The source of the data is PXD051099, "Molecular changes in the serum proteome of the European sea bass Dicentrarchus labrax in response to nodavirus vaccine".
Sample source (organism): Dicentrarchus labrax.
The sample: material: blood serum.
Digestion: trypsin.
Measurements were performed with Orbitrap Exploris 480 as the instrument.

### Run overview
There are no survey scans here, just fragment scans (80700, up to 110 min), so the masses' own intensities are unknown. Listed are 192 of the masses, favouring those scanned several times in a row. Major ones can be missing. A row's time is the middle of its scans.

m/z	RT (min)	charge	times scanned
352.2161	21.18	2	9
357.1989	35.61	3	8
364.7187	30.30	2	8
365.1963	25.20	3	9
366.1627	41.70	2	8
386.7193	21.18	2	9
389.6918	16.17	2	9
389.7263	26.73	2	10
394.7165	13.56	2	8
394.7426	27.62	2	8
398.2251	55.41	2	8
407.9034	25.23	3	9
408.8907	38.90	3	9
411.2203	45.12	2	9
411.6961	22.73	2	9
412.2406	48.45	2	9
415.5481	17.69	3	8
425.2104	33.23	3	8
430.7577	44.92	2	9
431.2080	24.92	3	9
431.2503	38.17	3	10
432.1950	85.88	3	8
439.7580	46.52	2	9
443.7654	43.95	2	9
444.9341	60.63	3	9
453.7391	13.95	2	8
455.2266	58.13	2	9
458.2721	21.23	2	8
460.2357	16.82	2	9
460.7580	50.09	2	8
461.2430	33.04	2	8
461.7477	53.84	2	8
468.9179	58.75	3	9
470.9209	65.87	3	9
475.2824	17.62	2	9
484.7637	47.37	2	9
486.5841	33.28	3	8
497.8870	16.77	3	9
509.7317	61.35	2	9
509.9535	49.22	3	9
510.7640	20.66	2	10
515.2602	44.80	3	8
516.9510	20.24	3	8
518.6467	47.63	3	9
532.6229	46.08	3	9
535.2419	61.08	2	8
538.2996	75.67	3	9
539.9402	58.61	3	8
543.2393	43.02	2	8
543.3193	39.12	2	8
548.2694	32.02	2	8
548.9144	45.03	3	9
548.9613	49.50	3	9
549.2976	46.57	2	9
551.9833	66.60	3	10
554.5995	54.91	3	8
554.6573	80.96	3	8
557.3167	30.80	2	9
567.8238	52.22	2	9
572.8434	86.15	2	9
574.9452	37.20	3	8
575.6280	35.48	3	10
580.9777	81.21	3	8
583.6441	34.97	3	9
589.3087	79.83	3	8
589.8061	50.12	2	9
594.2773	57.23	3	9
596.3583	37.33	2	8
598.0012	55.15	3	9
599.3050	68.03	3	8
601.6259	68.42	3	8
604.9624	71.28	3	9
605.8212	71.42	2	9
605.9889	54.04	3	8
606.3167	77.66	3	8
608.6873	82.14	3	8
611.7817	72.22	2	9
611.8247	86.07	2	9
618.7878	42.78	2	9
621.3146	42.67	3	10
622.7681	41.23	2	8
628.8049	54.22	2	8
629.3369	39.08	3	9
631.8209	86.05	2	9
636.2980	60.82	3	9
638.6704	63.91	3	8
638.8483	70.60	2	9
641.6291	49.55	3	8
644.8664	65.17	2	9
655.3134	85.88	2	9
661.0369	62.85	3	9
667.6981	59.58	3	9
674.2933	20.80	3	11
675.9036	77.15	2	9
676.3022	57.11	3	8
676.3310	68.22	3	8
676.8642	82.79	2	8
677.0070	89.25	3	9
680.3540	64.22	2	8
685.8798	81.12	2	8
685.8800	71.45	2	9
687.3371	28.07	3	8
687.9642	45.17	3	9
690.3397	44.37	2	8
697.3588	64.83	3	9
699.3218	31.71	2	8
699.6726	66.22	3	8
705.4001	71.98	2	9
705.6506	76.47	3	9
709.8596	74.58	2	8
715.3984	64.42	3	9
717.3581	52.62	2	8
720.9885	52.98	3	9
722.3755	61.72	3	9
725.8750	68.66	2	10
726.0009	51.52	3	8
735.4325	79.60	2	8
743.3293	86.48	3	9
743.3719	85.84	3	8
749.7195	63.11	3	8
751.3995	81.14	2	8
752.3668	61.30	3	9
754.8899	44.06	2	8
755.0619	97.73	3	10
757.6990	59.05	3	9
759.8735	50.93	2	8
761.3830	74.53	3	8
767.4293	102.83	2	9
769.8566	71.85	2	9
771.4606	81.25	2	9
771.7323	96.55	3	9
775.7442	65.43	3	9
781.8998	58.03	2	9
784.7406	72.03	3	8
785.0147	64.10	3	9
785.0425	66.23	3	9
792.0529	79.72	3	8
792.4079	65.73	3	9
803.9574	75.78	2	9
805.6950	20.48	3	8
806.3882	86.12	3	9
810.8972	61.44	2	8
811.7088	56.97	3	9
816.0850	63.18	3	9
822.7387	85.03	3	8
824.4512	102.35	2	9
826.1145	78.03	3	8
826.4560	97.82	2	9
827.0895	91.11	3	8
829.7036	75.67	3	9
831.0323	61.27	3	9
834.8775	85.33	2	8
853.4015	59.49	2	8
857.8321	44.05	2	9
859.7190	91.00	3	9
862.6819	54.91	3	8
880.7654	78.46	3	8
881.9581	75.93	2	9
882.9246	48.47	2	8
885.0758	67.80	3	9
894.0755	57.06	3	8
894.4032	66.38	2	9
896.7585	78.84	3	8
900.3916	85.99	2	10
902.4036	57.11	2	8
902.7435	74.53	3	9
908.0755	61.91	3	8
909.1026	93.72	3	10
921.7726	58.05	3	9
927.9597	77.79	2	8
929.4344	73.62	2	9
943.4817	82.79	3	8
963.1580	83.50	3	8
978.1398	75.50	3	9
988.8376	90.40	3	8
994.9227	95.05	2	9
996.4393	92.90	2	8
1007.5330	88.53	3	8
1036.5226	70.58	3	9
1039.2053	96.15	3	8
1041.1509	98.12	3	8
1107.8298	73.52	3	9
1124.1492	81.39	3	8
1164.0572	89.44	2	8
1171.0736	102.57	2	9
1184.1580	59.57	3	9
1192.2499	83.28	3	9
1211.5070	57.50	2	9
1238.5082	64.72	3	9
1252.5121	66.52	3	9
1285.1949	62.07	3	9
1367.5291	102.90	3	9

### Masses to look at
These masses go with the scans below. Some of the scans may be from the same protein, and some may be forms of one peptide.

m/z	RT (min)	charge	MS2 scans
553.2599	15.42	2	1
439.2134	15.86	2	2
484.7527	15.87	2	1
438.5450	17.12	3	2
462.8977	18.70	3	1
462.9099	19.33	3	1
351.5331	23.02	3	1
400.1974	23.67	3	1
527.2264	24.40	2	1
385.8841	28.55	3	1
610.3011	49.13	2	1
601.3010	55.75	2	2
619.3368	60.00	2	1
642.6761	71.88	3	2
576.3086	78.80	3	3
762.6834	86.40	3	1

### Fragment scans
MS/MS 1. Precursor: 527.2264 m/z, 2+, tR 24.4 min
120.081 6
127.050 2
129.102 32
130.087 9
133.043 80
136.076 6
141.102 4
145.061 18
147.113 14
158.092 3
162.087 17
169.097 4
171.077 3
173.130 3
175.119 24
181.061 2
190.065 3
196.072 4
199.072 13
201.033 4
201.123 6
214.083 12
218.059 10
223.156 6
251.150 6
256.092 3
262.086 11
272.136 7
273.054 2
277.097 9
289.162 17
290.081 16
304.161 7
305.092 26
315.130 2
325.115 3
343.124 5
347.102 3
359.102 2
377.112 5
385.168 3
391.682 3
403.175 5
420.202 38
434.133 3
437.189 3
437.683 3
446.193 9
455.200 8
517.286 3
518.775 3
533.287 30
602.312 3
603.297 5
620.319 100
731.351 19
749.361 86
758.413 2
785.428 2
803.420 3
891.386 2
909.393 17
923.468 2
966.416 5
First choice: SGC[+57.0215]ESLMNR
Match confidence: 99%
From: FZ domain-containing protein (LOC127366462, A0A8C4H0P9)
Marked peaks:
120.081 6 ?
127.050 2 b2-H2O
129.102 32 ?
130.087 9 ?
133.043 80 imm C(cam)
136.076 6 ?
141.102 4 ?
145.061 18 b2
147.113 14 ?
158.092 3 y1-NH3
162.087 17 ?
169.097 4 ?
171.077 3 ?
173.130 3 internal SL-CO
175.119 24 y1
181.061 2 ?
190.065 3 internal GC[+57.0215]-CO
196.072 4 ?
199.072 13 ?
201.033 4 ?
201.123 6 internal SL
214.083 12 ?
218.059 10 internal GC[+57.0215]
223.156 6 ?
251.150 6 ?
256.092 3 ?
262.086 11 internal C[+57.0215]E-CO
272.136 7 y2-NH3
273.054 2 ?
277.097 9 a3
289.162 17 y2
290.081 16 internal C[+57.0215]E
304.161 7 ?
305.092 26 b3
315.130 2 ?
325.115 3 ?
343.124 5 ?
347.102 3 internal GC[+57.0215]E
359.102 2 internal C[+57.0215]ES-H2O
377.112 5 internal C[+57.0215]ES
385.168 3 ?
391.682 3 ?
403.175 5 y3-NH3
420.202 38 y3
434.133 3 b4
437.189 3 ?
437.683 3 ?
446.193 9 y7-H2O(2+)
455.200 8 y7(2+)
517.286 3 ?
518.775 3 ?
533.287 30 y4
602.312 3 y5-H2O
603.297 5 y5-NH3
620.319 100 y5
731.351 19 y6-H2O
749.361 86 y6
758.413 2 ?
785.428 2 ?
803.420 3 ?
891.386 2 y7-H2O
909.393 17 y7
923.468 2 ?
966.416 5 y8

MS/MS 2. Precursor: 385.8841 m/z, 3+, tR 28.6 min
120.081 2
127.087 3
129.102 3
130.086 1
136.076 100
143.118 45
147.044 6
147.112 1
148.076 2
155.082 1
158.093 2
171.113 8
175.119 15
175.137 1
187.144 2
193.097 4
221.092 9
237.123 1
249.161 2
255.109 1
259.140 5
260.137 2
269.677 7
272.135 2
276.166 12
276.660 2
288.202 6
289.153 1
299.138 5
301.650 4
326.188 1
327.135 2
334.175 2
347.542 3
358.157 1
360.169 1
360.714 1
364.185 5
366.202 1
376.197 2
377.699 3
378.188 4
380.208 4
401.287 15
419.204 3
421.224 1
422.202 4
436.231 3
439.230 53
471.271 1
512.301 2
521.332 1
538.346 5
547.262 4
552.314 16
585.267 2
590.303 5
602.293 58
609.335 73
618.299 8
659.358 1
First choice: DRFQAHLLR
Match confidence: 90%
From: FZ domain-containing protein (LOC127366462, A0A8C4H0P9)
Marked peaks:
120.081 2 imm F
127.087 3 ?
129.102 3 ?
130.086 1 ?
136.076 100 ?
143.118 45 ?
147.044 6 ?
147.112 1 ?
148.076 2 ?
155.082 1 ?
158.093 2 y1-NH3
171.113 8 ?
175.119 15 y1
175.137 1 ?
187.144 2 ?
193.097 4 ?
221.092 9 ?
237.123 1 ?
249.161 2 ?
255.109 1 b2-NH3
259.140 5 ?
260.137 2 ?
269.677 7 y4(2+)
272.135 2 b2
276.166 12 ?
276.660 2 ?
288.202 6 y2
289.153 1 ?
299.138 5 ?
301.650 4 ?
326.188 1 ?
327.135 2 ?
334.175 2 ?
347.542 3 y8(3+)
358.157 1 ?
360.169 1 ?
360.714 1 y6-NH3(2+)
364.185 5 ?
366.202 1 ?
376.197 2 ?
377.699 3 ?
378.188 4 ?
380.208 4 prec-NH3(3+)
401.287 15 y3
419.204 3 b3
421.224 1 ?
422.202 4 ?
436.231 3 ?
439.230 53 ?
471.271 1 ?
512.301 2 y8-NH3(2+)
521.332 1 ?
538.346 5 y4
547.262 4 b4
552.314 16 ?
585.267 2 ?
590.303 5 a5
602.293 58 ?
609.335 73 ?
618.299 8 b5
659.358 1 ?

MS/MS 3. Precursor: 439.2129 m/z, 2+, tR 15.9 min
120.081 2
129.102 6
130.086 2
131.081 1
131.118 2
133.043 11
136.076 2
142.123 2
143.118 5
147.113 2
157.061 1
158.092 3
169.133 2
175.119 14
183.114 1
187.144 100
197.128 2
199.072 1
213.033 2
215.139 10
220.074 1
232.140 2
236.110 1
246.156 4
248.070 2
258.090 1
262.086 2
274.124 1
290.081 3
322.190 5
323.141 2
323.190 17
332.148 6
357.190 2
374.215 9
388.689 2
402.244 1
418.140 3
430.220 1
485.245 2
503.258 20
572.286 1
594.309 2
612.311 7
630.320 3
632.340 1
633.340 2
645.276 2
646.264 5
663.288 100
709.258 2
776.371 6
First choice: TLC[+57.0215]EQAR
Match confidence: 99%
From: FZ domain-containing protein (LOC127366462, A0A8C4H0P9)
Marked peaks:
120.081 2 ?
129.102 6 ?
130.086 2 ?
131.081 1 ?
131.118 2 ?
133.043 11 imm C(cam)
136.076 2 ?
142.123 2 ?
143.118 5 ?
147.113 2 ?
157.061 1 ?
158.092 3 y1-NH3
169.133 2 ?
175.119 14 y1
183.114 1 ?
187.144 100 a2
197.128 2 b2-H2O
199.072 1 ?
213.033 2 ?
215.139 10 b2
220.074 1 ?
232.140 2 ?
236.110 1 ?
246.156 4 y2
248.070 2 ?
258.090 1 ?
262.086 2 internal C[+57.0215]E-CO
274.124 1 internal LC[+57.0215]
290.081 3 internal C[+57.0215]E
322.190 5 ?
323.141 2 y5-H2O(2+)
323.190 17 ?
332.148 6 y5(2+)
357.190 2 y3-NH3
374.215 9 y3
388.689 2 y6(2+)
402.244 1 ?
418.140 3 internal C[+57.0215]EQ
430.220 1 ?
485.245 2 y4-H2O
503.258 20 y4
572.286 1 ?
594.309 2 ?
612.311 7 ?
630.320 3 ?
632.340 1 ?
633.340 2 ?
645.276 2 y5-H2O
646.264 5 y5-NH3
663.288 100 y5
709.258 2 ?
776.371 6 y6

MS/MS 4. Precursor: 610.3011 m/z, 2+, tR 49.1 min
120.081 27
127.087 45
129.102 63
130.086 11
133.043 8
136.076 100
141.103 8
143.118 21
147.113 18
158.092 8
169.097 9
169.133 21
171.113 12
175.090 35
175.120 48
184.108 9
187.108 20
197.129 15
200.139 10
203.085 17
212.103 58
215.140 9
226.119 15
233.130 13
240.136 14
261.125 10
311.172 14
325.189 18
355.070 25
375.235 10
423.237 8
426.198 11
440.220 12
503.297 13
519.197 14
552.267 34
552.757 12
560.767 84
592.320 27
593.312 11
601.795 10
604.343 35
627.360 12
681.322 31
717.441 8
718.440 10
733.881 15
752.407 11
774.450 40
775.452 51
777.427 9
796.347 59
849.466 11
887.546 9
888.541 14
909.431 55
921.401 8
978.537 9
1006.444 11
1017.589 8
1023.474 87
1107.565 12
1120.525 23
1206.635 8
First choice: VPNLDEETFR
Match confidence: 99%
From: FZ domain-containing protein (LOC127366462, A0A8C4H0P9)
Marked peaks:
120.081 27 imm F
127.087 45 ?
129.102 63 ?
130.086 11 ?
133.043 8 ?
136.076 100 ?
141.103 8 ?
143.118 21 ?
147.113 18 ?
158.092 8 y1-NH3
169.097 9 ?
169.133 21 a2
171.113 12 ?
175.090 35 ?
175.120 48 y1
184.108 9 ?
187.108 20 ?
197.129 15 b2
200.139 10 ?
203.085 17 ?
212.103 58 ?
215.140 9 ?
226.119 15 ?
233.130 13 ?
240.136 14 ?
261.125 10 ?
311.172 14 b3
325.189 18 internal PNL
355.070 25 ?
375.235 10 ?
423.237 8 y3
426.198 11 ?
440.220 12 ?
503.297 13 ?
519.197 14 ?
552.267 34 ?
552.757 12 ?
560.767 84 y9(2+)
592.320 27 ?
593.312 11 ?
601.795 10 prec-NH3(2+)
604.343 35 ?
627.360 12 ?
681.322 31 y5
717.441 8 ?
718.440 10 ?
733.881 15 ?
752.407 11 ?
774.450 40 ?
775.452 51 ?
777.427 9 ?
796.347 59 y6
849.466 11 ?
887.546 9 ?
888.541 14 ?
909.431 55 y7
921.401 8 ?
978.537 9 ?
1006.444 11 y8-NH3
1017.589 8 ?
1023.474 87 y8
1107.565 12 ?
1120.525 23 y9
1206.635 8 ?

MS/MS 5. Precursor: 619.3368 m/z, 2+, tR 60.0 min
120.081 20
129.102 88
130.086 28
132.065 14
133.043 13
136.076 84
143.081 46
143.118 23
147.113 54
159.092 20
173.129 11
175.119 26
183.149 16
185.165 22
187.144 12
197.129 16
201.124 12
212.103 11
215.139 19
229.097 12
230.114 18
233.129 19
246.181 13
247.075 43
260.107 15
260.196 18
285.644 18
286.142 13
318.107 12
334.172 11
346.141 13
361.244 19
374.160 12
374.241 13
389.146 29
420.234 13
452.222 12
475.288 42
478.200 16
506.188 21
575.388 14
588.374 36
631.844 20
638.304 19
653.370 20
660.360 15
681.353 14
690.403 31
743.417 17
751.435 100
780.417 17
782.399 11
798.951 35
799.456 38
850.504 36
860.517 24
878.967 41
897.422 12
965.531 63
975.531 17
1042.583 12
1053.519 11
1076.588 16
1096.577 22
First choice: YVDAVTDLTIK
Match confidence: 99%
From: 26S proteasome non-ATPase regulatory subunit 12 (psmd12, A0A8C4HCX3)
Marked peaks:
120.081 20 ?
129.102 88 y1-H2O
130.086 28 y1-NH3
132.065 14 ?
133.043 13 ?
136.076 84 imm Y
143.081 46 ?
143.118 23 ?
147.113 54 y1
159.092 20 ?
173.129 11 ?
175.119 26 ?
183.149 16 ?
185.165 22 ?
187.144 12 ?
197.129 16 ?
201.124 12 ?
212.103 11 ?
215.139 19 ?
229.097 12 ?
230.114 18 ?
233.129 19 ?
246.181 13 ?
247.075 43 ?
260.107 15 ?
260.196 18 y2
285.644 18 ?
286.142 13 ?
318.107 12 ?
334.172 11 ?
346.141 13 ?
361.244 19 y3
374.160 12 ?
374.241 13 ?
389.146 29 ?
420.234 13 ?
452.222 12 ?
475.288 42 ?
478.200 16 ?
506.188 21 ?
575.388 14 ?
588.374 36 ?
631.844 20 ?
638.304 19 ?
653.370 20 ?
660.360 15 ?
681.353 14 ?
690.403 31 y6
743.417 17 ?
751.435 100 ?
780.417 17 ?
782.399 11 ?
798.951 35 ?
799.456 38 ?
850.504 36 ?
860.517 24 y8
878.967 41 ?
897.422 12 ?
965.531 63 ?
975.531 17 y9
1042.583 12 ?
1053.519 11 ?
1076.588 16 ?
1096.577 22 ?
Looks chimeric with: AAMDVYLTQVK, 2+, precursor 619.83. Ions: 143.081: b2 | 246.181: y2 | 374.241: y3 | 389.146: b4 | 475.288: y4 | 588.374: y5 | 751.435: y6 | 850.504: y7 | 965.531: y8 | 1096.577: y9

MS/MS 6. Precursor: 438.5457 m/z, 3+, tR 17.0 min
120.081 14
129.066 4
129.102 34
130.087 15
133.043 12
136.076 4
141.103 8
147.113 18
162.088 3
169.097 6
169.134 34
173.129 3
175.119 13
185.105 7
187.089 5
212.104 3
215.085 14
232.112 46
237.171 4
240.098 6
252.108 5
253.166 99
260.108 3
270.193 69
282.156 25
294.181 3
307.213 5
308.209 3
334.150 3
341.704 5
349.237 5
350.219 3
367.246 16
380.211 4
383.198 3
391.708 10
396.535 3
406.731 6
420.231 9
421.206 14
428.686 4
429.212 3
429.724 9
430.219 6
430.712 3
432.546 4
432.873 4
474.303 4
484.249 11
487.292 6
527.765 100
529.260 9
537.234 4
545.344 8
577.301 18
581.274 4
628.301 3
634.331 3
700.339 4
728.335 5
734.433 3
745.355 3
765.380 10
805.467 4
First choice: C[+57.0215]VSGQPRPPC[+57.0215]R
Match confidence: 85%
Not ruled out: something unlisted (confidence 15%)
From: FZ domain-containing protein (LOC127366462, A0A8C4H0P9)
Marked peaks:
120.081 14 ?
129.066 4 ?
129.102 34 ?
130.087 15 ?
133.043 12 a1
136.076 4 ?
141.103 8 ?
147.113 18 ?
162.088 3 ?
169.097 6 ?
169.134 34 ?
173.129 3 ?
175.119 13 y1
185.105 7 ?
187.089 5 ?
212.104 3 ?
215.085 14 ?
232.112 46 a2
237.171 4 ?
240.098 6 ?
252.108 5 ?
253.166 99 ?
260.108 3 b2
270.193 69 ?
282.156 25 ?
294.181 3 ?
307.213 5 ?
308.209 3 ?
334.150 3 ?
341.704 5 ?
349.237 5 ?
350.219 3 ?
367.246 16 ?
380.211 4 ?
383.198 3 y6-NH3(2+)
391.708 10 y6(2+)
396.535 3 ?
406.731 6 ?
420.231 9 ?
421.206 14 ?
428.686 4 ?
429.212 3 ?
429.724 9 ?
430.219 6 ?
430.712 3 ?
432.546 4 prec-H2O(3+)
432.873 4 prec-NH3(3+)
474.303 4 ?
484.249 11 y8(2+)
487.292 6 ?
527.765 100 y9(2+)
529.260 9 y4
537.234 4 ?
545.344 8 ?
577.301 18 y10(2+)
581.274 4 ?
628.301 3 ?
634.331 3 ?
700.339 4 ?
728.335 5 ?
734.433 3 ?
745.355 3 ?
765.380 10 y6-NH3
805.467 4 ?

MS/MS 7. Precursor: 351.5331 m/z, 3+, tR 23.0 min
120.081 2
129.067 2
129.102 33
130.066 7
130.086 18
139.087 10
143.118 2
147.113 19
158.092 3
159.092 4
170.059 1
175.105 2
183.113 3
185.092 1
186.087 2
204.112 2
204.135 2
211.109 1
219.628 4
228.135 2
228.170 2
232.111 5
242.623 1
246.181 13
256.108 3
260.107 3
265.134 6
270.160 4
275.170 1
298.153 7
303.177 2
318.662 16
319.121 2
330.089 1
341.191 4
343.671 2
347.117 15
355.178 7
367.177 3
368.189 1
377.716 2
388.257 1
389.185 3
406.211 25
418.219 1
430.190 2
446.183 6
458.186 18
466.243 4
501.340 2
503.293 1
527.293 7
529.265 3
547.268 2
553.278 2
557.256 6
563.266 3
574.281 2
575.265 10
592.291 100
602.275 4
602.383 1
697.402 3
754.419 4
First choice: LNAGGLSVHGK
Match confidence: 90%
From: FZ domain-containing protein (LOC127366462, A0A8C4H0P9)
Marked peaks:
120.081 2 ?
129.067 2 ?
129.102 33 y1-H2O
130.066 7 ?
130.086 18 y1-NH3
139.087 10 ?
143.118 2 ?
147.113 19 y1
158.092 3 ?
159.092 4 ?
170.059 1 ?
175.105 2 ?
183.113 3 ?
185.092 1 ?
186.087 2 ?
204.112 2 ?
204.135 2 y2
211.109 1 b2-NH3
219.628 4 ?
228.135 2 b2
228.170 2 ?
232.111 5 ?
242.623 1 ?
246.181 13 ?
256.108 3 ?
260.107 3 ?
265.134 6 ?
270.160 4 ?
275.170 1 ?
298.153 7 ?
303.177 2 ?
318.662 16 ?
319.121 2 ?
330.089 1 ?
341.191 4 y3
343.671 2 ?
347.117 15 ?
355.178 7 ?
367.177 3 ?
368.189 1 ?
377.716 2 y8(2+)
388.257 1 ?
389.185 3 ?
406.211 25 ?
418.219 1 ?
430.190 2 ?
446.183 6 ?
458.186 18 ?
466.243 4 ?
501.340 2 ?
503.293 1 ?
527.293 7 y5
529.265 3 ?
547.268 2 ?
553.278 2 ?
557.256 6 ?
563.266 3 ?
574.281 2 ?
575.265 10 ?
592.291 100 ?
602.275 4 ?
602.383 1 ?
697.402 3 y7
754.419 4 y8

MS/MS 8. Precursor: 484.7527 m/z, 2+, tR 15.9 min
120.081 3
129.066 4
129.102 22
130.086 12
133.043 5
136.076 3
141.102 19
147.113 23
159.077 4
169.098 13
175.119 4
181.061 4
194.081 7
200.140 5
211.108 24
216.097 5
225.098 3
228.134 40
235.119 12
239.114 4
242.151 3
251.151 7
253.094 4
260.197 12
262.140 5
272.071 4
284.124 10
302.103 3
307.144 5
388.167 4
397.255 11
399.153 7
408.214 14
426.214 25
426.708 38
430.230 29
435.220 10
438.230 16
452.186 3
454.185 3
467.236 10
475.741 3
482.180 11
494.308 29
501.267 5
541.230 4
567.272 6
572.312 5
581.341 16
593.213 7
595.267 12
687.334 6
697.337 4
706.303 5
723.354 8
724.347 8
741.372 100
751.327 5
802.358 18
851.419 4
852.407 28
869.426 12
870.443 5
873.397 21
First choice: VQC[+57.0215]SPHLK
Match confidence: 99%
From: FZ domain-containing protein (LOC127366462, A0A8C4H0P9)
Marked peaks:
120.081 3 ?
129.066 4 ?
129.102 22 y1-H2O
130.086 12 y1-NH3
133.043 5 imm C(cam)
136.076 3 ?
141.102 19 ?
147.113 23 y1
159.077 4 ?
169.098 13 ?
175.119 4 ?
181.061 4 ?
194.081 7 ?
200.140 5 a2
211.108 24 b2-NH3
216.097 5 ?
225.098 3 ?
228.134 40 b2
235.119 12 internal PH
239.114 4 ?
242.151 3 ?
251.151 7 internal HL
253.094 4 ?
260.197 12 y2
262.140 5 ?
272.071 4 ?
284.124 10 ?
302.103 3 ?
307.144 5 ?
388.167 4 b3
397.255 11 y3
399.153 7 ?
408.214 14 ?
426.214 25 y7-H2O(2+)
426.708 38 y7-NH3(2+)
430.230 29 ?
435.220 10 y7(2+)
438.230 16 ?
452.186 3 ?
454.185 3 ?
467.236 10 ?
475.741 3 ?
482.180 11 internal C[+57.0215]SPH
494.308 29 y4
501.267 5 ?
541.230 4 ?
567.272 6 ?
572.312 5 ?
581.341 16 y5
593.213 7 ?
595.267 12 ?
687.334 6 ?
697.337 4 ?
706.303 5 ?
723.354 8 y6-H2O
724.347 8 y6-NH3
741.372 100 y6
751.327 5 ?
802.358 18 ?
851.419 4 y7-H2O
852.407 28 y7-NH3
869.426 12 y7
870.443 5 ?
873.397 21 ?

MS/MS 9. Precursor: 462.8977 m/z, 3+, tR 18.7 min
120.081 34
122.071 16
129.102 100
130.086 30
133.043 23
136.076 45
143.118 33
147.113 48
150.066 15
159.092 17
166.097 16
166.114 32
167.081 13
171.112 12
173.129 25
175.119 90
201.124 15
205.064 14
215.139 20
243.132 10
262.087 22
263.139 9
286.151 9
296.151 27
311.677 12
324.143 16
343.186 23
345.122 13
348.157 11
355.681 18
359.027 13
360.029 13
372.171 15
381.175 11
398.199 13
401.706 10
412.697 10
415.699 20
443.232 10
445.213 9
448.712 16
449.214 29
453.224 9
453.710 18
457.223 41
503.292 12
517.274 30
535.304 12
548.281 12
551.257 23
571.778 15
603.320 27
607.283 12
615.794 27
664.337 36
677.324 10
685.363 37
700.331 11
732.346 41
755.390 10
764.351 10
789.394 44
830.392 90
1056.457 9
First choice: REYVESYERR
Match confidence: 99%
From: FZ domain-containing protein (LOC127366462, A0A8C4H0P9)
Marked peaks:
120.081 34 ?
122.071 16 ?
129.102 100 ?
130.086 30 ?
133.043 23 ?
136.076 45 imm Y
143.118 33 ?
147.113 48 ?
150.066 15 ?
159.092 17 ?
166.097 16 ?
166.114 32 y2(2+)
167.081 13 ?
171.112 12 ?
173.129 25 ?
175.119 90 y1
201.124 15 ?
205.064 14 ?
215.139 20 ?
243.132 10 ?
262.087 22 ?
263.139 9 ?
286.151 9 b2
296.151 27 ?
311.677 12 ?
324.143 16 ?
343.186 23 ?
345.122 13 ?
348.157 11 ?
355.681 18 y5(2+)
359.027 13 ?
360.029 13 ?
372.171 15 ?
381.175 11 ?
398.199 13 ?
401.706 10 ?
412.697 10 ?
415.699 20 ?
443.232 10 y3-NH3
445.213 9 ?
448.712 16 ?
449.214 29 b3
453.224 9 ?
453.710 18 ?
457.223 41 prec-NH3(3+)
503.292 12 ?
517.274 30 ?
535.304 12 ?
548.281 12 b4
551.257 23 ?
571.778 15 ?
603.320 27 ?
607.283 12 y9-NH3(2+)
615.794 27 y9(2+)
664.337 36 ?
677.324 10 b5
685.363 37 ?
700.331 11 ?
732.346 41 ?
755.390 10 ?
764.351 10 b6
789.394 44 ?
830.392 90 ?
1056.457 9 b8

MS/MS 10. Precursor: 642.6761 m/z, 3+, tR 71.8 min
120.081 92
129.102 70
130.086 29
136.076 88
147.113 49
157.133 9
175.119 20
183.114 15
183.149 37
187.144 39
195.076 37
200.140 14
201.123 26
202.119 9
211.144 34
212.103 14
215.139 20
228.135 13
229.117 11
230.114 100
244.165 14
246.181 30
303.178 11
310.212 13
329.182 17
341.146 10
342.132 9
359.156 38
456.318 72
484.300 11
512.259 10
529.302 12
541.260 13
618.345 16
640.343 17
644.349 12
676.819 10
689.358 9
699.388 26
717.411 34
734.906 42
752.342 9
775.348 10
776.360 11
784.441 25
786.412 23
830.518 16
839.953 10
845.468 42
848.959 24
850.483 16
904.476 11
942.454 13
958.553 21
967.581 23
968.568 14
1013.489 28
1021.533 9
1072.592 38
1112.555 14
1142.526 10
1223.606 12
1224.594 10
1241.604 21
First choice: TQEVAGMELHQFVPLVK
Match confidence: 99%
From: FZ domain-containing protein (LOC127366462, A0A8C4H0P9)
Marked peaks:
120.081 92 imm F
129.102 70 y1-H2O
130.086 29 y1-NH3
136.076 88 ?
147.113 49 y1
157.133 9 ?
175.119 20 ?
183.114 15 ?
183.149 37 internal PL-CO
187.144 39 ?
195.076 37 ?
200.140 14 ?
201.123 26 internal EV-CO
202.119 9 a2
211.144 34 internal PL
212.103 14 b2-H2O
215.139 20 ?
228.135 13 internal VAG
229.117 11 internal EV
230.114 100 b2
244.165 14 ?
246.181 30 y2
303.178 11 ?
310.212 13 internal VPL
329.182 17 ?
341.146 10 b3-H2O
342.132 9 b3-NH3
359.156 38 b3
456.318 72 y4
484.300 11 ?
512.259 10 internal HQFV
529.302 12 ?
541.260 13 ?
618.345 16 ?
640.343 17 ?
644.349 12 ?
676.819 10 ?
689.358 9 ?
699.388 26 y12(2+)
717.411 34 ?
734.906 42 y13(2+)
752.342 9 ?
775.348 10 ?
776.360 11 ?
784.441 25 y14(2+)
786.412 23 ?
830.518 16 y7
839.953 10 y15-H2O(2+)
845.468 42 ?
848.959 24 y15(2+)
850.483 16 ?
904.476 11 y16-NH3(2+)
942.454 13 ?
958.553 21 ?
967.581 23 y8
968.568 14 ?
1013.489 28 ?
1021.533 9 ?
1072.592 38 ?
1112.555 14 ?
1142.526 10 ?
1223.606 12 ?
1224.594 10 ?
1241.604 21 ?

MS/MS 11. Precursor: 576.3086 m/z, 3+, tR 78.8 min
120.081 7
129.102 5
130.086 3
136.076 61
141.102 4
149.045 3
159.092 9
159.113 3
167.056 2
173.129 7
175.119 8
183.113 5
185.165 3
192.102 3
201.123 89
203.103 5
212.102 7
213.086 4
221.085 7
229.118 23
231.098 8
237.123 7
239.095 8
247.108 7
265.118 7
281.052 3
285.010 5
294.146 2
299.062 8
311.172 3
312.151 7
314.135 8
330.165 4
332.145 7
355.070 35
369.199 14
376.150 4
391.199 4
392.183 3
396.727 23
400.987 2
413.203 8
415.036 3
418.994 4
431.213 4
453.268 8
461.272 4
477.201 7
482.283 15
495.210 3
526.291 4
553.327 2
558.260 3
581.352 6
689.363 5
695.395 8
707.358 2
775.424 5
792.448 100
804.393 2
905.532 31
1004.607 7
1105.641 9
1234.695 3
First choice: DLYTETVLPNVLGHR
Match confidence: 99%
From: FZ domain-containing protein (LOC127366462, A0A8C4H0P9)
Marked peaks:
120.081 7 ?
129.102 5 ?
130.086 3 ?
136.076 61 imm Y
141.102 4 ?
149.045 3 ?
159.092 9 ?
159.113 3 ?
167.056 2 ?
173.129 7 ?
175.119 8 y1
183.113 5 ?
185.165 3 ?
192.102 3 ?
201.123 89 a2
203.103 5 internal TE-CO
212.102 7 internal PN
213.086 4 internal TE-H2O
221.085 7 ?
229.118 23 b2
231.098 8 internal TE
237.123 7 internal YT-CO
239.095 8 ?
247.108 7 internal YT-H2O
265.118 7 internal YT
281.052 3 ?
285.010 5 ?
294.146 2 ?
299.062 8 ?
311.172 3 internal PNV
312.151 7 ?
314.135 8 internal TET-H2O
330.165 4 internal ETV
332.145 7 internal TET
355.070 35 ?
369.199 14 y3
376.150 4 ?
391.199 4 ?
392.183 3 b3
396.727 23 y7(2+)
400.987 2 ?
413.203 8 ?
415.036 3 ?
418.994 4 ?
431.213 4 internal TETV
453.268 8 y8(2+)
461.272 4 ?
477.201 7 ?
482.283 15 y4
495.210 3 internal YTET
526.291 4 ?
553.327 2 y10(2+)
558.260 3 ?
581.352 6 y5
689.363 5 ?
695.395 8 y6
707.358 2 ?
775.424 5 y7-NH3
792.448 100 y7
804.393 2 ?
905.532 31 y8
1004.607 7 y9
1105.641 9 y10
1234.695 3 y11

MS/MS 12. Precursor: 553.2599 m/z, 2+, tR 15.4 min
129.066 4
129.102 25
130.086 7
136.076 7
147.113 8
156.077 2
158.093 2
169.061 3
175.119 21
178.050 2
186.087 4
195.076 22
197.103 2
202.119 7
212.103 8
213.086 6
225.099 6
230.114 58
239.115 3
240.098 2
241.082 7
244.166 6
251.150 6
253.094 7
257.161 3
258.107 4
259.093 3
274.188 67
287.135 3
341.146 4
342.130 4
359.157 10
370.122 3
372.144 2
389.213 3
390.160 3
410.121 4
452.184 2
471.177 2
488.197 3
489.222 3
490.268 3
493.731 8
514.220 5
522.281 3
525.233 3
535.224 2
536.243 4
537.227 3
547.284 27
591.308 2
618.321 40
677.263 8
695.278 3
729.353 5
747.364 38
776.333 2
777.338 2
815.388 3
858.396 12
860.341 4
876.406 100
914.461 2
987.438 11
First choice: TQEEAGTDVR
Match confidence: 99%
From: FZ domain-containing protein (LOC127366462, A0A8C4H0P9)
Marked peaks:
129.066 4 internal AG
129.102 25 ?
130.086 7 ?
136.076 7 ?
147.113 8 ?
156.077 2 ?
158.093 2 y1-NH3
169.061 3 ?
175.119 21 y1
178.050 2 ?
186.087 4 ?
195.076 22 ?
197.103 2 ?
202.119 7 a2
212.103 8 b2-H2O
213.086 6 b2-NH3
225.099 6 ?
230.114 58 b2
239.115 3 ?
240.098 2 internal QE-H2O
241.082 7 internal EE-H2O
244.166 6 ?
251.150 6 ?
253.094 7 ?
257.161 3 y2-NH3
258.107 4 internal QE
259.093 3 internal EE
274.188 67 y2
287.135 3 ?
341.146 4 b3-H2O
342.130 4 b3-NH3
359.157 10 b3
370.122 3 ?
372.144 2 ?
389.213 3 y3
390.160 3 ?
410.121 4 ?
452.184 2 ?
471.177 2 b4-NH3
488.197 3 b4
489.222 3 ?
490.268 3 ?
493.731 8 y9-H2O(2+)
514.220 5 ?
522.281 3 ?
525.233 3 ?
535.224 2 ?
536.243 4 ?
537.227 3 ?
547.284 27 y5
591.308 2 ?
618.321 40 y6
677.263 8 ?
695.278 3 ?
729.353 5 y7-H2O
747.364 38 y7
776.333 2 ?
777.338 2 ?
815.388 3 ?
858.396 12 y8-H2O
860.341 4 ?
876.406 100 y8
914.461 2 ?
987.438 11 y9-NH3

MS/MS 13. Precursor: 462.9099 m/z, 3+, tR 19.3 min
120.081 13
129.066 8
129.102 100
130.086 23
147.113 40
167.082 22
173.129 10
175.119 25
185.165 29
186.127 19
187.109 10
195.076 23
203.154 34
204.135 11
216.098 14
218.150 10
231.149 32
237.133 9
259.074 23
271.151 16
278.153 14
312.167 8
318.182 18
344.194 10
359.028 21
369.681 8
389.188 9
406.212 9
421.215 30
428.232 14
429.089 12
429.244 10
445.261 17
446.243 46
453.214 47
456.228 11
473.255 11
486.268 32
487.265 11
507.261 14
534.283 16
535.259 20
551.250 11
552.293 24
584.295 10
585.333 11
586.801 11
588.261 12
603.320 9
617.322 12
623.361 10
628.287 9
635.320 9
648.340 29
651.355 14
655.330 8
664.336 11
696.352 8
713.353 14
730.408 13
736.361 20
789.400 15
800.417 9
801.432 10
First choice: RNPPSVTQTQMK
Match confidence: 99%
From: FZ domain-containing protein (LOC127366462, A0A8C4H0P9)
Marked peaks:
120.081 13 ?
129.066 8 ?
129.102 100 y1-H2O
130.086 23 y1-NH3
147.113 40 y1
167.082 22 ?
173.129 10 ?
175.119 25 ?
185.165 29 ?
186.127 19 ?
187.109 10 ?
195.076 23 ?
203.154 34 ?
204.135 11 ?
216.098 14 ?
218.150 10 ?
231.149 32 ?
237.133 9 ?
259.074 23 ?
271.151 16 b2
278.153 14 y2
312.167 8 ?
318.182 18 ?
344.194 10 ?
359.028 21 ?
369.681 8 ?
389.188 9 y3-NH3
406.212 9 y3
421.215 30 ?
428.232 14 ?
429.089 12 ?
429.244 10 ?
445.261 17 ?
446.243 46 ?
453.214 47 ?
456.228 11 ?
473.255 11 ?
486.268 32 ?
487.265 11 ?
507.261 14 y4
534.283 16 b5-H2O
535.259 20 b5-NH3
551.250 11 ?
552.293 24 b5
584.295 10 ?
585.333 11 ?
586.801 11 ?
588.261 12 ?
603.320 9 ?
617.322 12 ?
623.361 10 a6
628.287 9 ?
635.320 9 y5
648.340 29 ?
651.355 14 b6
655.330 8 ?
664.336 11 ?
696.352 8 ?
713.353 14 ?
730.408 13 ?
736.361 20 y6
789.400 15 ?
800.417 9 ?
801.432 10 ?

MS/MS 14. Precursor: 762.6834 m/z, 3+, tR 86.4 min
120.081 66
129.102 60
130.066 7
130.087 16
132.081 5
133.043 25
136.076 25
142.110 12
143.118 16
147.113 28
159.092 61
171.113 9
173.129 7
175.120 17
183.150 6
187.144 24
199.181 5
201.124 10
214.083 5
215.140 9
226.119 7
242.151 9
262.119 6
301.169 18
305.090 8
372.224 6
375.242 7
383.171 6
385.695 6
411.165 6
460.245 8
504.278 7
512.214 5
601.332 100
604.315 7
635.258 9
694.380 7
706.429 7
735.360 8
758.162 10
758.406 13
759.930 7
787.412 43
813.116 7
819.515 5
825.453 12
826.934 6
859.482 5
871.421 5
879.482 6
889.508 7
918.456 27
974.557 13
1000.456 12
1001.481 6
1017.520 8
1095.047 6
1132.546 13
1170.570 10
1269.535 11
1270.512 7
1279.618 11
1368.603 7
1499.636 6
First choice: SGC[+57.0215]ESLMNKFDVMWPESLR
Match confidence: 99%
From: FZ domain-containing protein (LOC127366462, A0A8C4H0P9)
Marked peaks:
120.081 66 imm F
129.102 60 ?
130.066 7 ?
130.087 16 ?
132.081 5 ?
133.043 25 imm C(cam)
136.076 25 ?
142.110 12 ?
143.118 16 ?
147.113 28 ?
159.092 61 imm W
171.113 9 ?
173.129 7 internal SL-CO
175.120 17 y1
183.150 6 ?
187.144 24 ?
199.181 5 ?
201.124 10 internal SL
214.083 5 ?
215.140 9 ?
226.119 7 ?
242.151 9 ?
262.119 6 ?
301.169 18 y5(2+)
305.090 8 b3
372.224 6 ?
375.242 7 ?
383.171 6 ?
385.695 6 y6-NH3(2+)
411.165 6 ?
460.245 8 ?
504.278 7 y4
512.214 5 ?
601.332 100 y5
604.315 7 ?
635.258 9 ?
694.380 7 ?
706.429 7 ?
735.360 8 ?
758.162 10 ?
758.406 13 ?
759.930 7 ?
787.412 43 y6
813.116 7 ?
819.515 5 ?
825.453 12 ?
826.934 6 ?
859.482 5 ?
871.421 5 ?
879.482 6 ?
889.508 7 ?
918.456 27 y7
974.557 13 ?
1000.456 12 ?
1001.481 6 ?
1017.520 8 y8
1095.047 6 ?
1132.546 13 y9
1170.570 10 ?
1269.535 11 b11
1270.512 7 ?
1279.618 11 y10
1368.603 7 b12
1499.636 6 b13

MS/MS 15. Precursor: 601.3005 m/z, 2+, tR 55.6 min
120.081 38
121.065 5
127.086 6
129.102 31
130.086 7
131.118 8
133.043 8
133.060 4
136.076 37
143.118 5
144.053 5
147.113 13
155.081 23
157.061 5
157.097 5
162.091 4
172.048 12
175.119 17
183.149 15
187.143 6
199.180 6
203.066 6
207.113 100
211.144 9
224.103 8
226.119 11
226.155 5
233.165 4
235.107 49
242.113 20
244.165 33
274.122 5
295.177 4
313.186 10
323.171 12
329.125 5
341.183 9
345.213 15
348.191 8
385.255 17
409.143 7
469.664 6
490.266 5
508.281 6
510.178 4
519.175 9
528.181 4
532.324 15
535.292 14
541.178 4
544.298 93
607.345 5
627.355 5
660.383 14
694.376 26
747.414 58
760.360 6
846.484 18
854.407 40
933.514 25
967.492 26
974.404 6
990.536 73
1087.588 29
First choice: SFLC[+57.0215]SVYTPK
Match confidence: 99%
From: FZ domain-containing protein (LOC127366462, A0A8C4H0P9)
Marked peaks:
120.081 38 imm F
121.065 5 ?
127.086 6 ?
129.102 31 y1-H2O
130.086 7 y1-NH3
131.118 8 ?
133.043 8 imm C(cam)
133.060 4 ?
136.076 37 imm Y
143.118 5 ?
144.053 5 ?
147.113 13 y1
155.081 23 ?
157.061 5 ?
157.097 5 ?
162.091 4 ?
172.048 12 ?
175.119 17 ?
183.149 15 ?
187.143 6 ?
199.180 6 ?
203.066 6 ?
207.113 100 a2
211.144 9 ?
224.103 8 ?
226.119 11 ?
226.155 5 y2-H2O
233.165 4 ?
235.107 49 b2
242.113 20 ?
244.165 33 y2
274.122 5 ?
295.177 4 ?
313.186 10 ?
323.171 12 ?
329.125 5 ?
341.183 9 ?
345.213 15 y3
348.191 8 b3
385.255 17 ?
409.143 7 ?
469.664 6 ?
490.266 5 y4-H2O
508.281 6 y4
510.178 4 ?
519.175 9 ?
528.181 4 ?
532.324 15 ?
535.292 14 ?
541.178 4 ?
544.298 93 ?
607.345 5 y5
627.355 5 ?
660.383 14 ?
694.376 26 y6
747.414 58 ?
760.360 6 ?
846.484 18 ?
854.407 40 y7
933.514 25 ?
967.492 26 y8
974.404 6 ?
990.536 73 ?
1087.588 29 ?
Looks chimeric with: IPGSVSQFPLR, 2+, precursor 600.84. Ions: 175.119: y1 | 211.144: b2 | 385.255: y3 | 532.324: y4 | 660.383: y5 | 747.414: y6 | 846.484: y7 | 933.514: y8 | 990.536: y9 | 1087.588: y10

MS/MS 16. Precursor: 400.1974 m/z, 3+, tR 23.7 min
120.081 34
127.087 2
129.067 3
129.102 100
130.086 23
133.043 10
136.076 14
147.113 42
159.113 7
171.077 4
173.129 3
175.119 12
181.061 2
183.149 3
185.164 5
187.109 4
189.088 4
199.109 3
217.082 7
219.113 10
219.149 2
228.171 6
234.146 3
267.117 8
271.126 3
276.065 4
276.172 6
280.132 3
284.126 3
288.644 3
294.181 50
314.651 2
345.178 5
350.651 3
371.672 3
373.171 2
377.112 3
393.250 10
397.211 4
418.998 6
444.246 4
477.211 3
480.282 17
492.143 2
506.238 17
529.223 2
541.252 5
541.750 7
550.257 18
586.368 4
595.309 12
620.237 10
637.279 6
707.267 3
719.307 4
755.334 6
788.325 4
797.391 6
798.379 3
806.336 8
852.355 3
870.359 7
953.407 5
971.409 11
First choice: VKTDC[+57.0215]DSVFK
Match confidence: 99%
From: FZ domain-containing protein (LOC127366462, A0A8C4H0P9)
Marked peaks:
120.081 34 imm F
127.087 2 ?
129.067 3 ?
129.102 100 y1-H2O
130.086 23 y1-NH3
133.043 10 imm C(cam)
136.076 14 ?
147.113 42 y1
159.113 7 internal SV-CO
171.077 4 ?
173.129 3 ?
175.119 12 ?
181.061 2 ?
183.149 3 ?
185.164 5 ?
187.109 4 internal SV
189.088 4 internal TD-CO
199.109 3 ?
217.082 7 internal TD
219.113 10 ?
219.149 2 ?
228.171 6 b2
234.146 3 ?
267.117 8 ?
271.126 3 ?
276.065 4 internal DC[+57.0215]
276.172 6 y2-H2O
280.132 3 ?
284.126 3 ?
288.644 3 ?
294.181 50 y2
314.651 2 ?
345.178 5 internal KTD
350.651 3 ?
371.672 3 ?
373.171 2 ?
377.112 3 internal TDC[+57.0215]
393.250 10 y3
397.211 4 ?
418.998 6 ?
444.246 4 b4
477.211 3 ?
480.282 17 y4
492.143 2 internal TDC[+57.0215]D
506.238 17 ?
529.223 2 ?
541.252 5 y9-H2O(2+)
541.750 7 y9-NH3(2+)
550.257 18 y9(2+)
586.368 4 ?
595.309 12 y5
620.237 10 ?
637.279 6 ?
707.267 3 ?
719.307 4 b6
755.334 6 y6
788.325 4 b7-H2O
797.391 6 ?
798.379 3 ?
806.336 8 b7
852.355 3 y7-H2O
870.359 7 y7
953.407 5 y8-H2O
971.409 11 y8

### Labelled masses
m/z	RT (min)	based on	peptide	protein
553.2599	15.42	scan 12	TQEEAGTDVR	FZ domain-containing protein (A0A8C4H0P9)
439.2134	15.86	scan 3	TLC[+57.0215]EQAR	FZ domain-containing protein (A0A8C4H0P9)
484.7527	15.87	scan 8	VQC[+57.0215]SPHLK	FZ domain-containing protein (A0A8C4H0P9)
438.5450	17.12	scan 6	C[+57.0215]VSGQPRPPC[+57.0215]R	FZ domain-containing protein (A0A8C4H0P9)
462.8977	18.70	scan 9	REYVESYERR	FZ domain-containing protein (A0A8C4H0P9)
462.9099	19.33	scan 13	RNPPSVTQTQMK	FZ domain-containing protein (A0A8C4H0P9)
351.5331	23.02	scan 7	LNAGGLSVHGK	FZ domain-containing protein (A0A8C4H0P9)
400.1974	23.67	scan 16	VKTDC[+57.0215]DSVFK	FZ domain-containing protein (A0A8C4H0P9)
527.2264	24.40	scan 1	SGC[+57.0215]ESLMNR	FZ domain-containing protein (A0A8C4H0P9)
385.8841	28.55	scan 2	DRFQAHLLR	FZ domain-containing protein (A0A8C4H0P9)
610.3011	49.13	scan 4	VPNLDEETFR	FZ domain-containing protein (A0A8C4H0P9)
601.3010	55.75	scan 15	SFLC[+57.0215]SVYTPK	FZ domain-containing protein (A0A8C4H0P9)
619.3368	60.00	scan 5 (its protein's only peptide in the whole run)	YVDAVTDLTIK	psmd12 (rests on one peptide)
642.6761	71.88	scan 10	TQEVAGMELHQFVPLVK	FZ domain-containing protein (A0A8C4H0P9)
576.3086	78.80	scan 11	DLYTETVLPNVLGHR	FZ domain-containing protein (A0A8C4H0P9)
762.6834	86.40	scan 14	SGC[+57.0215]ESLMNKFDVMWPESLR	FZ domain-containing protein (A0A8C4H0P9)

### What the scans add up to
- Scans 1, 2, 3, 4, 6, 7, 8, 9, 10, 11, 12, 13, 14, 15 and 16: 15 peptides of FZ domain-containing protein (LOC127366462, A0A8C4H0P9). These scans cover residues 100-109, 171-242, 277-301, 345-353, 509-519, 558-578, 585-594 and 634-642 of its 663 residues.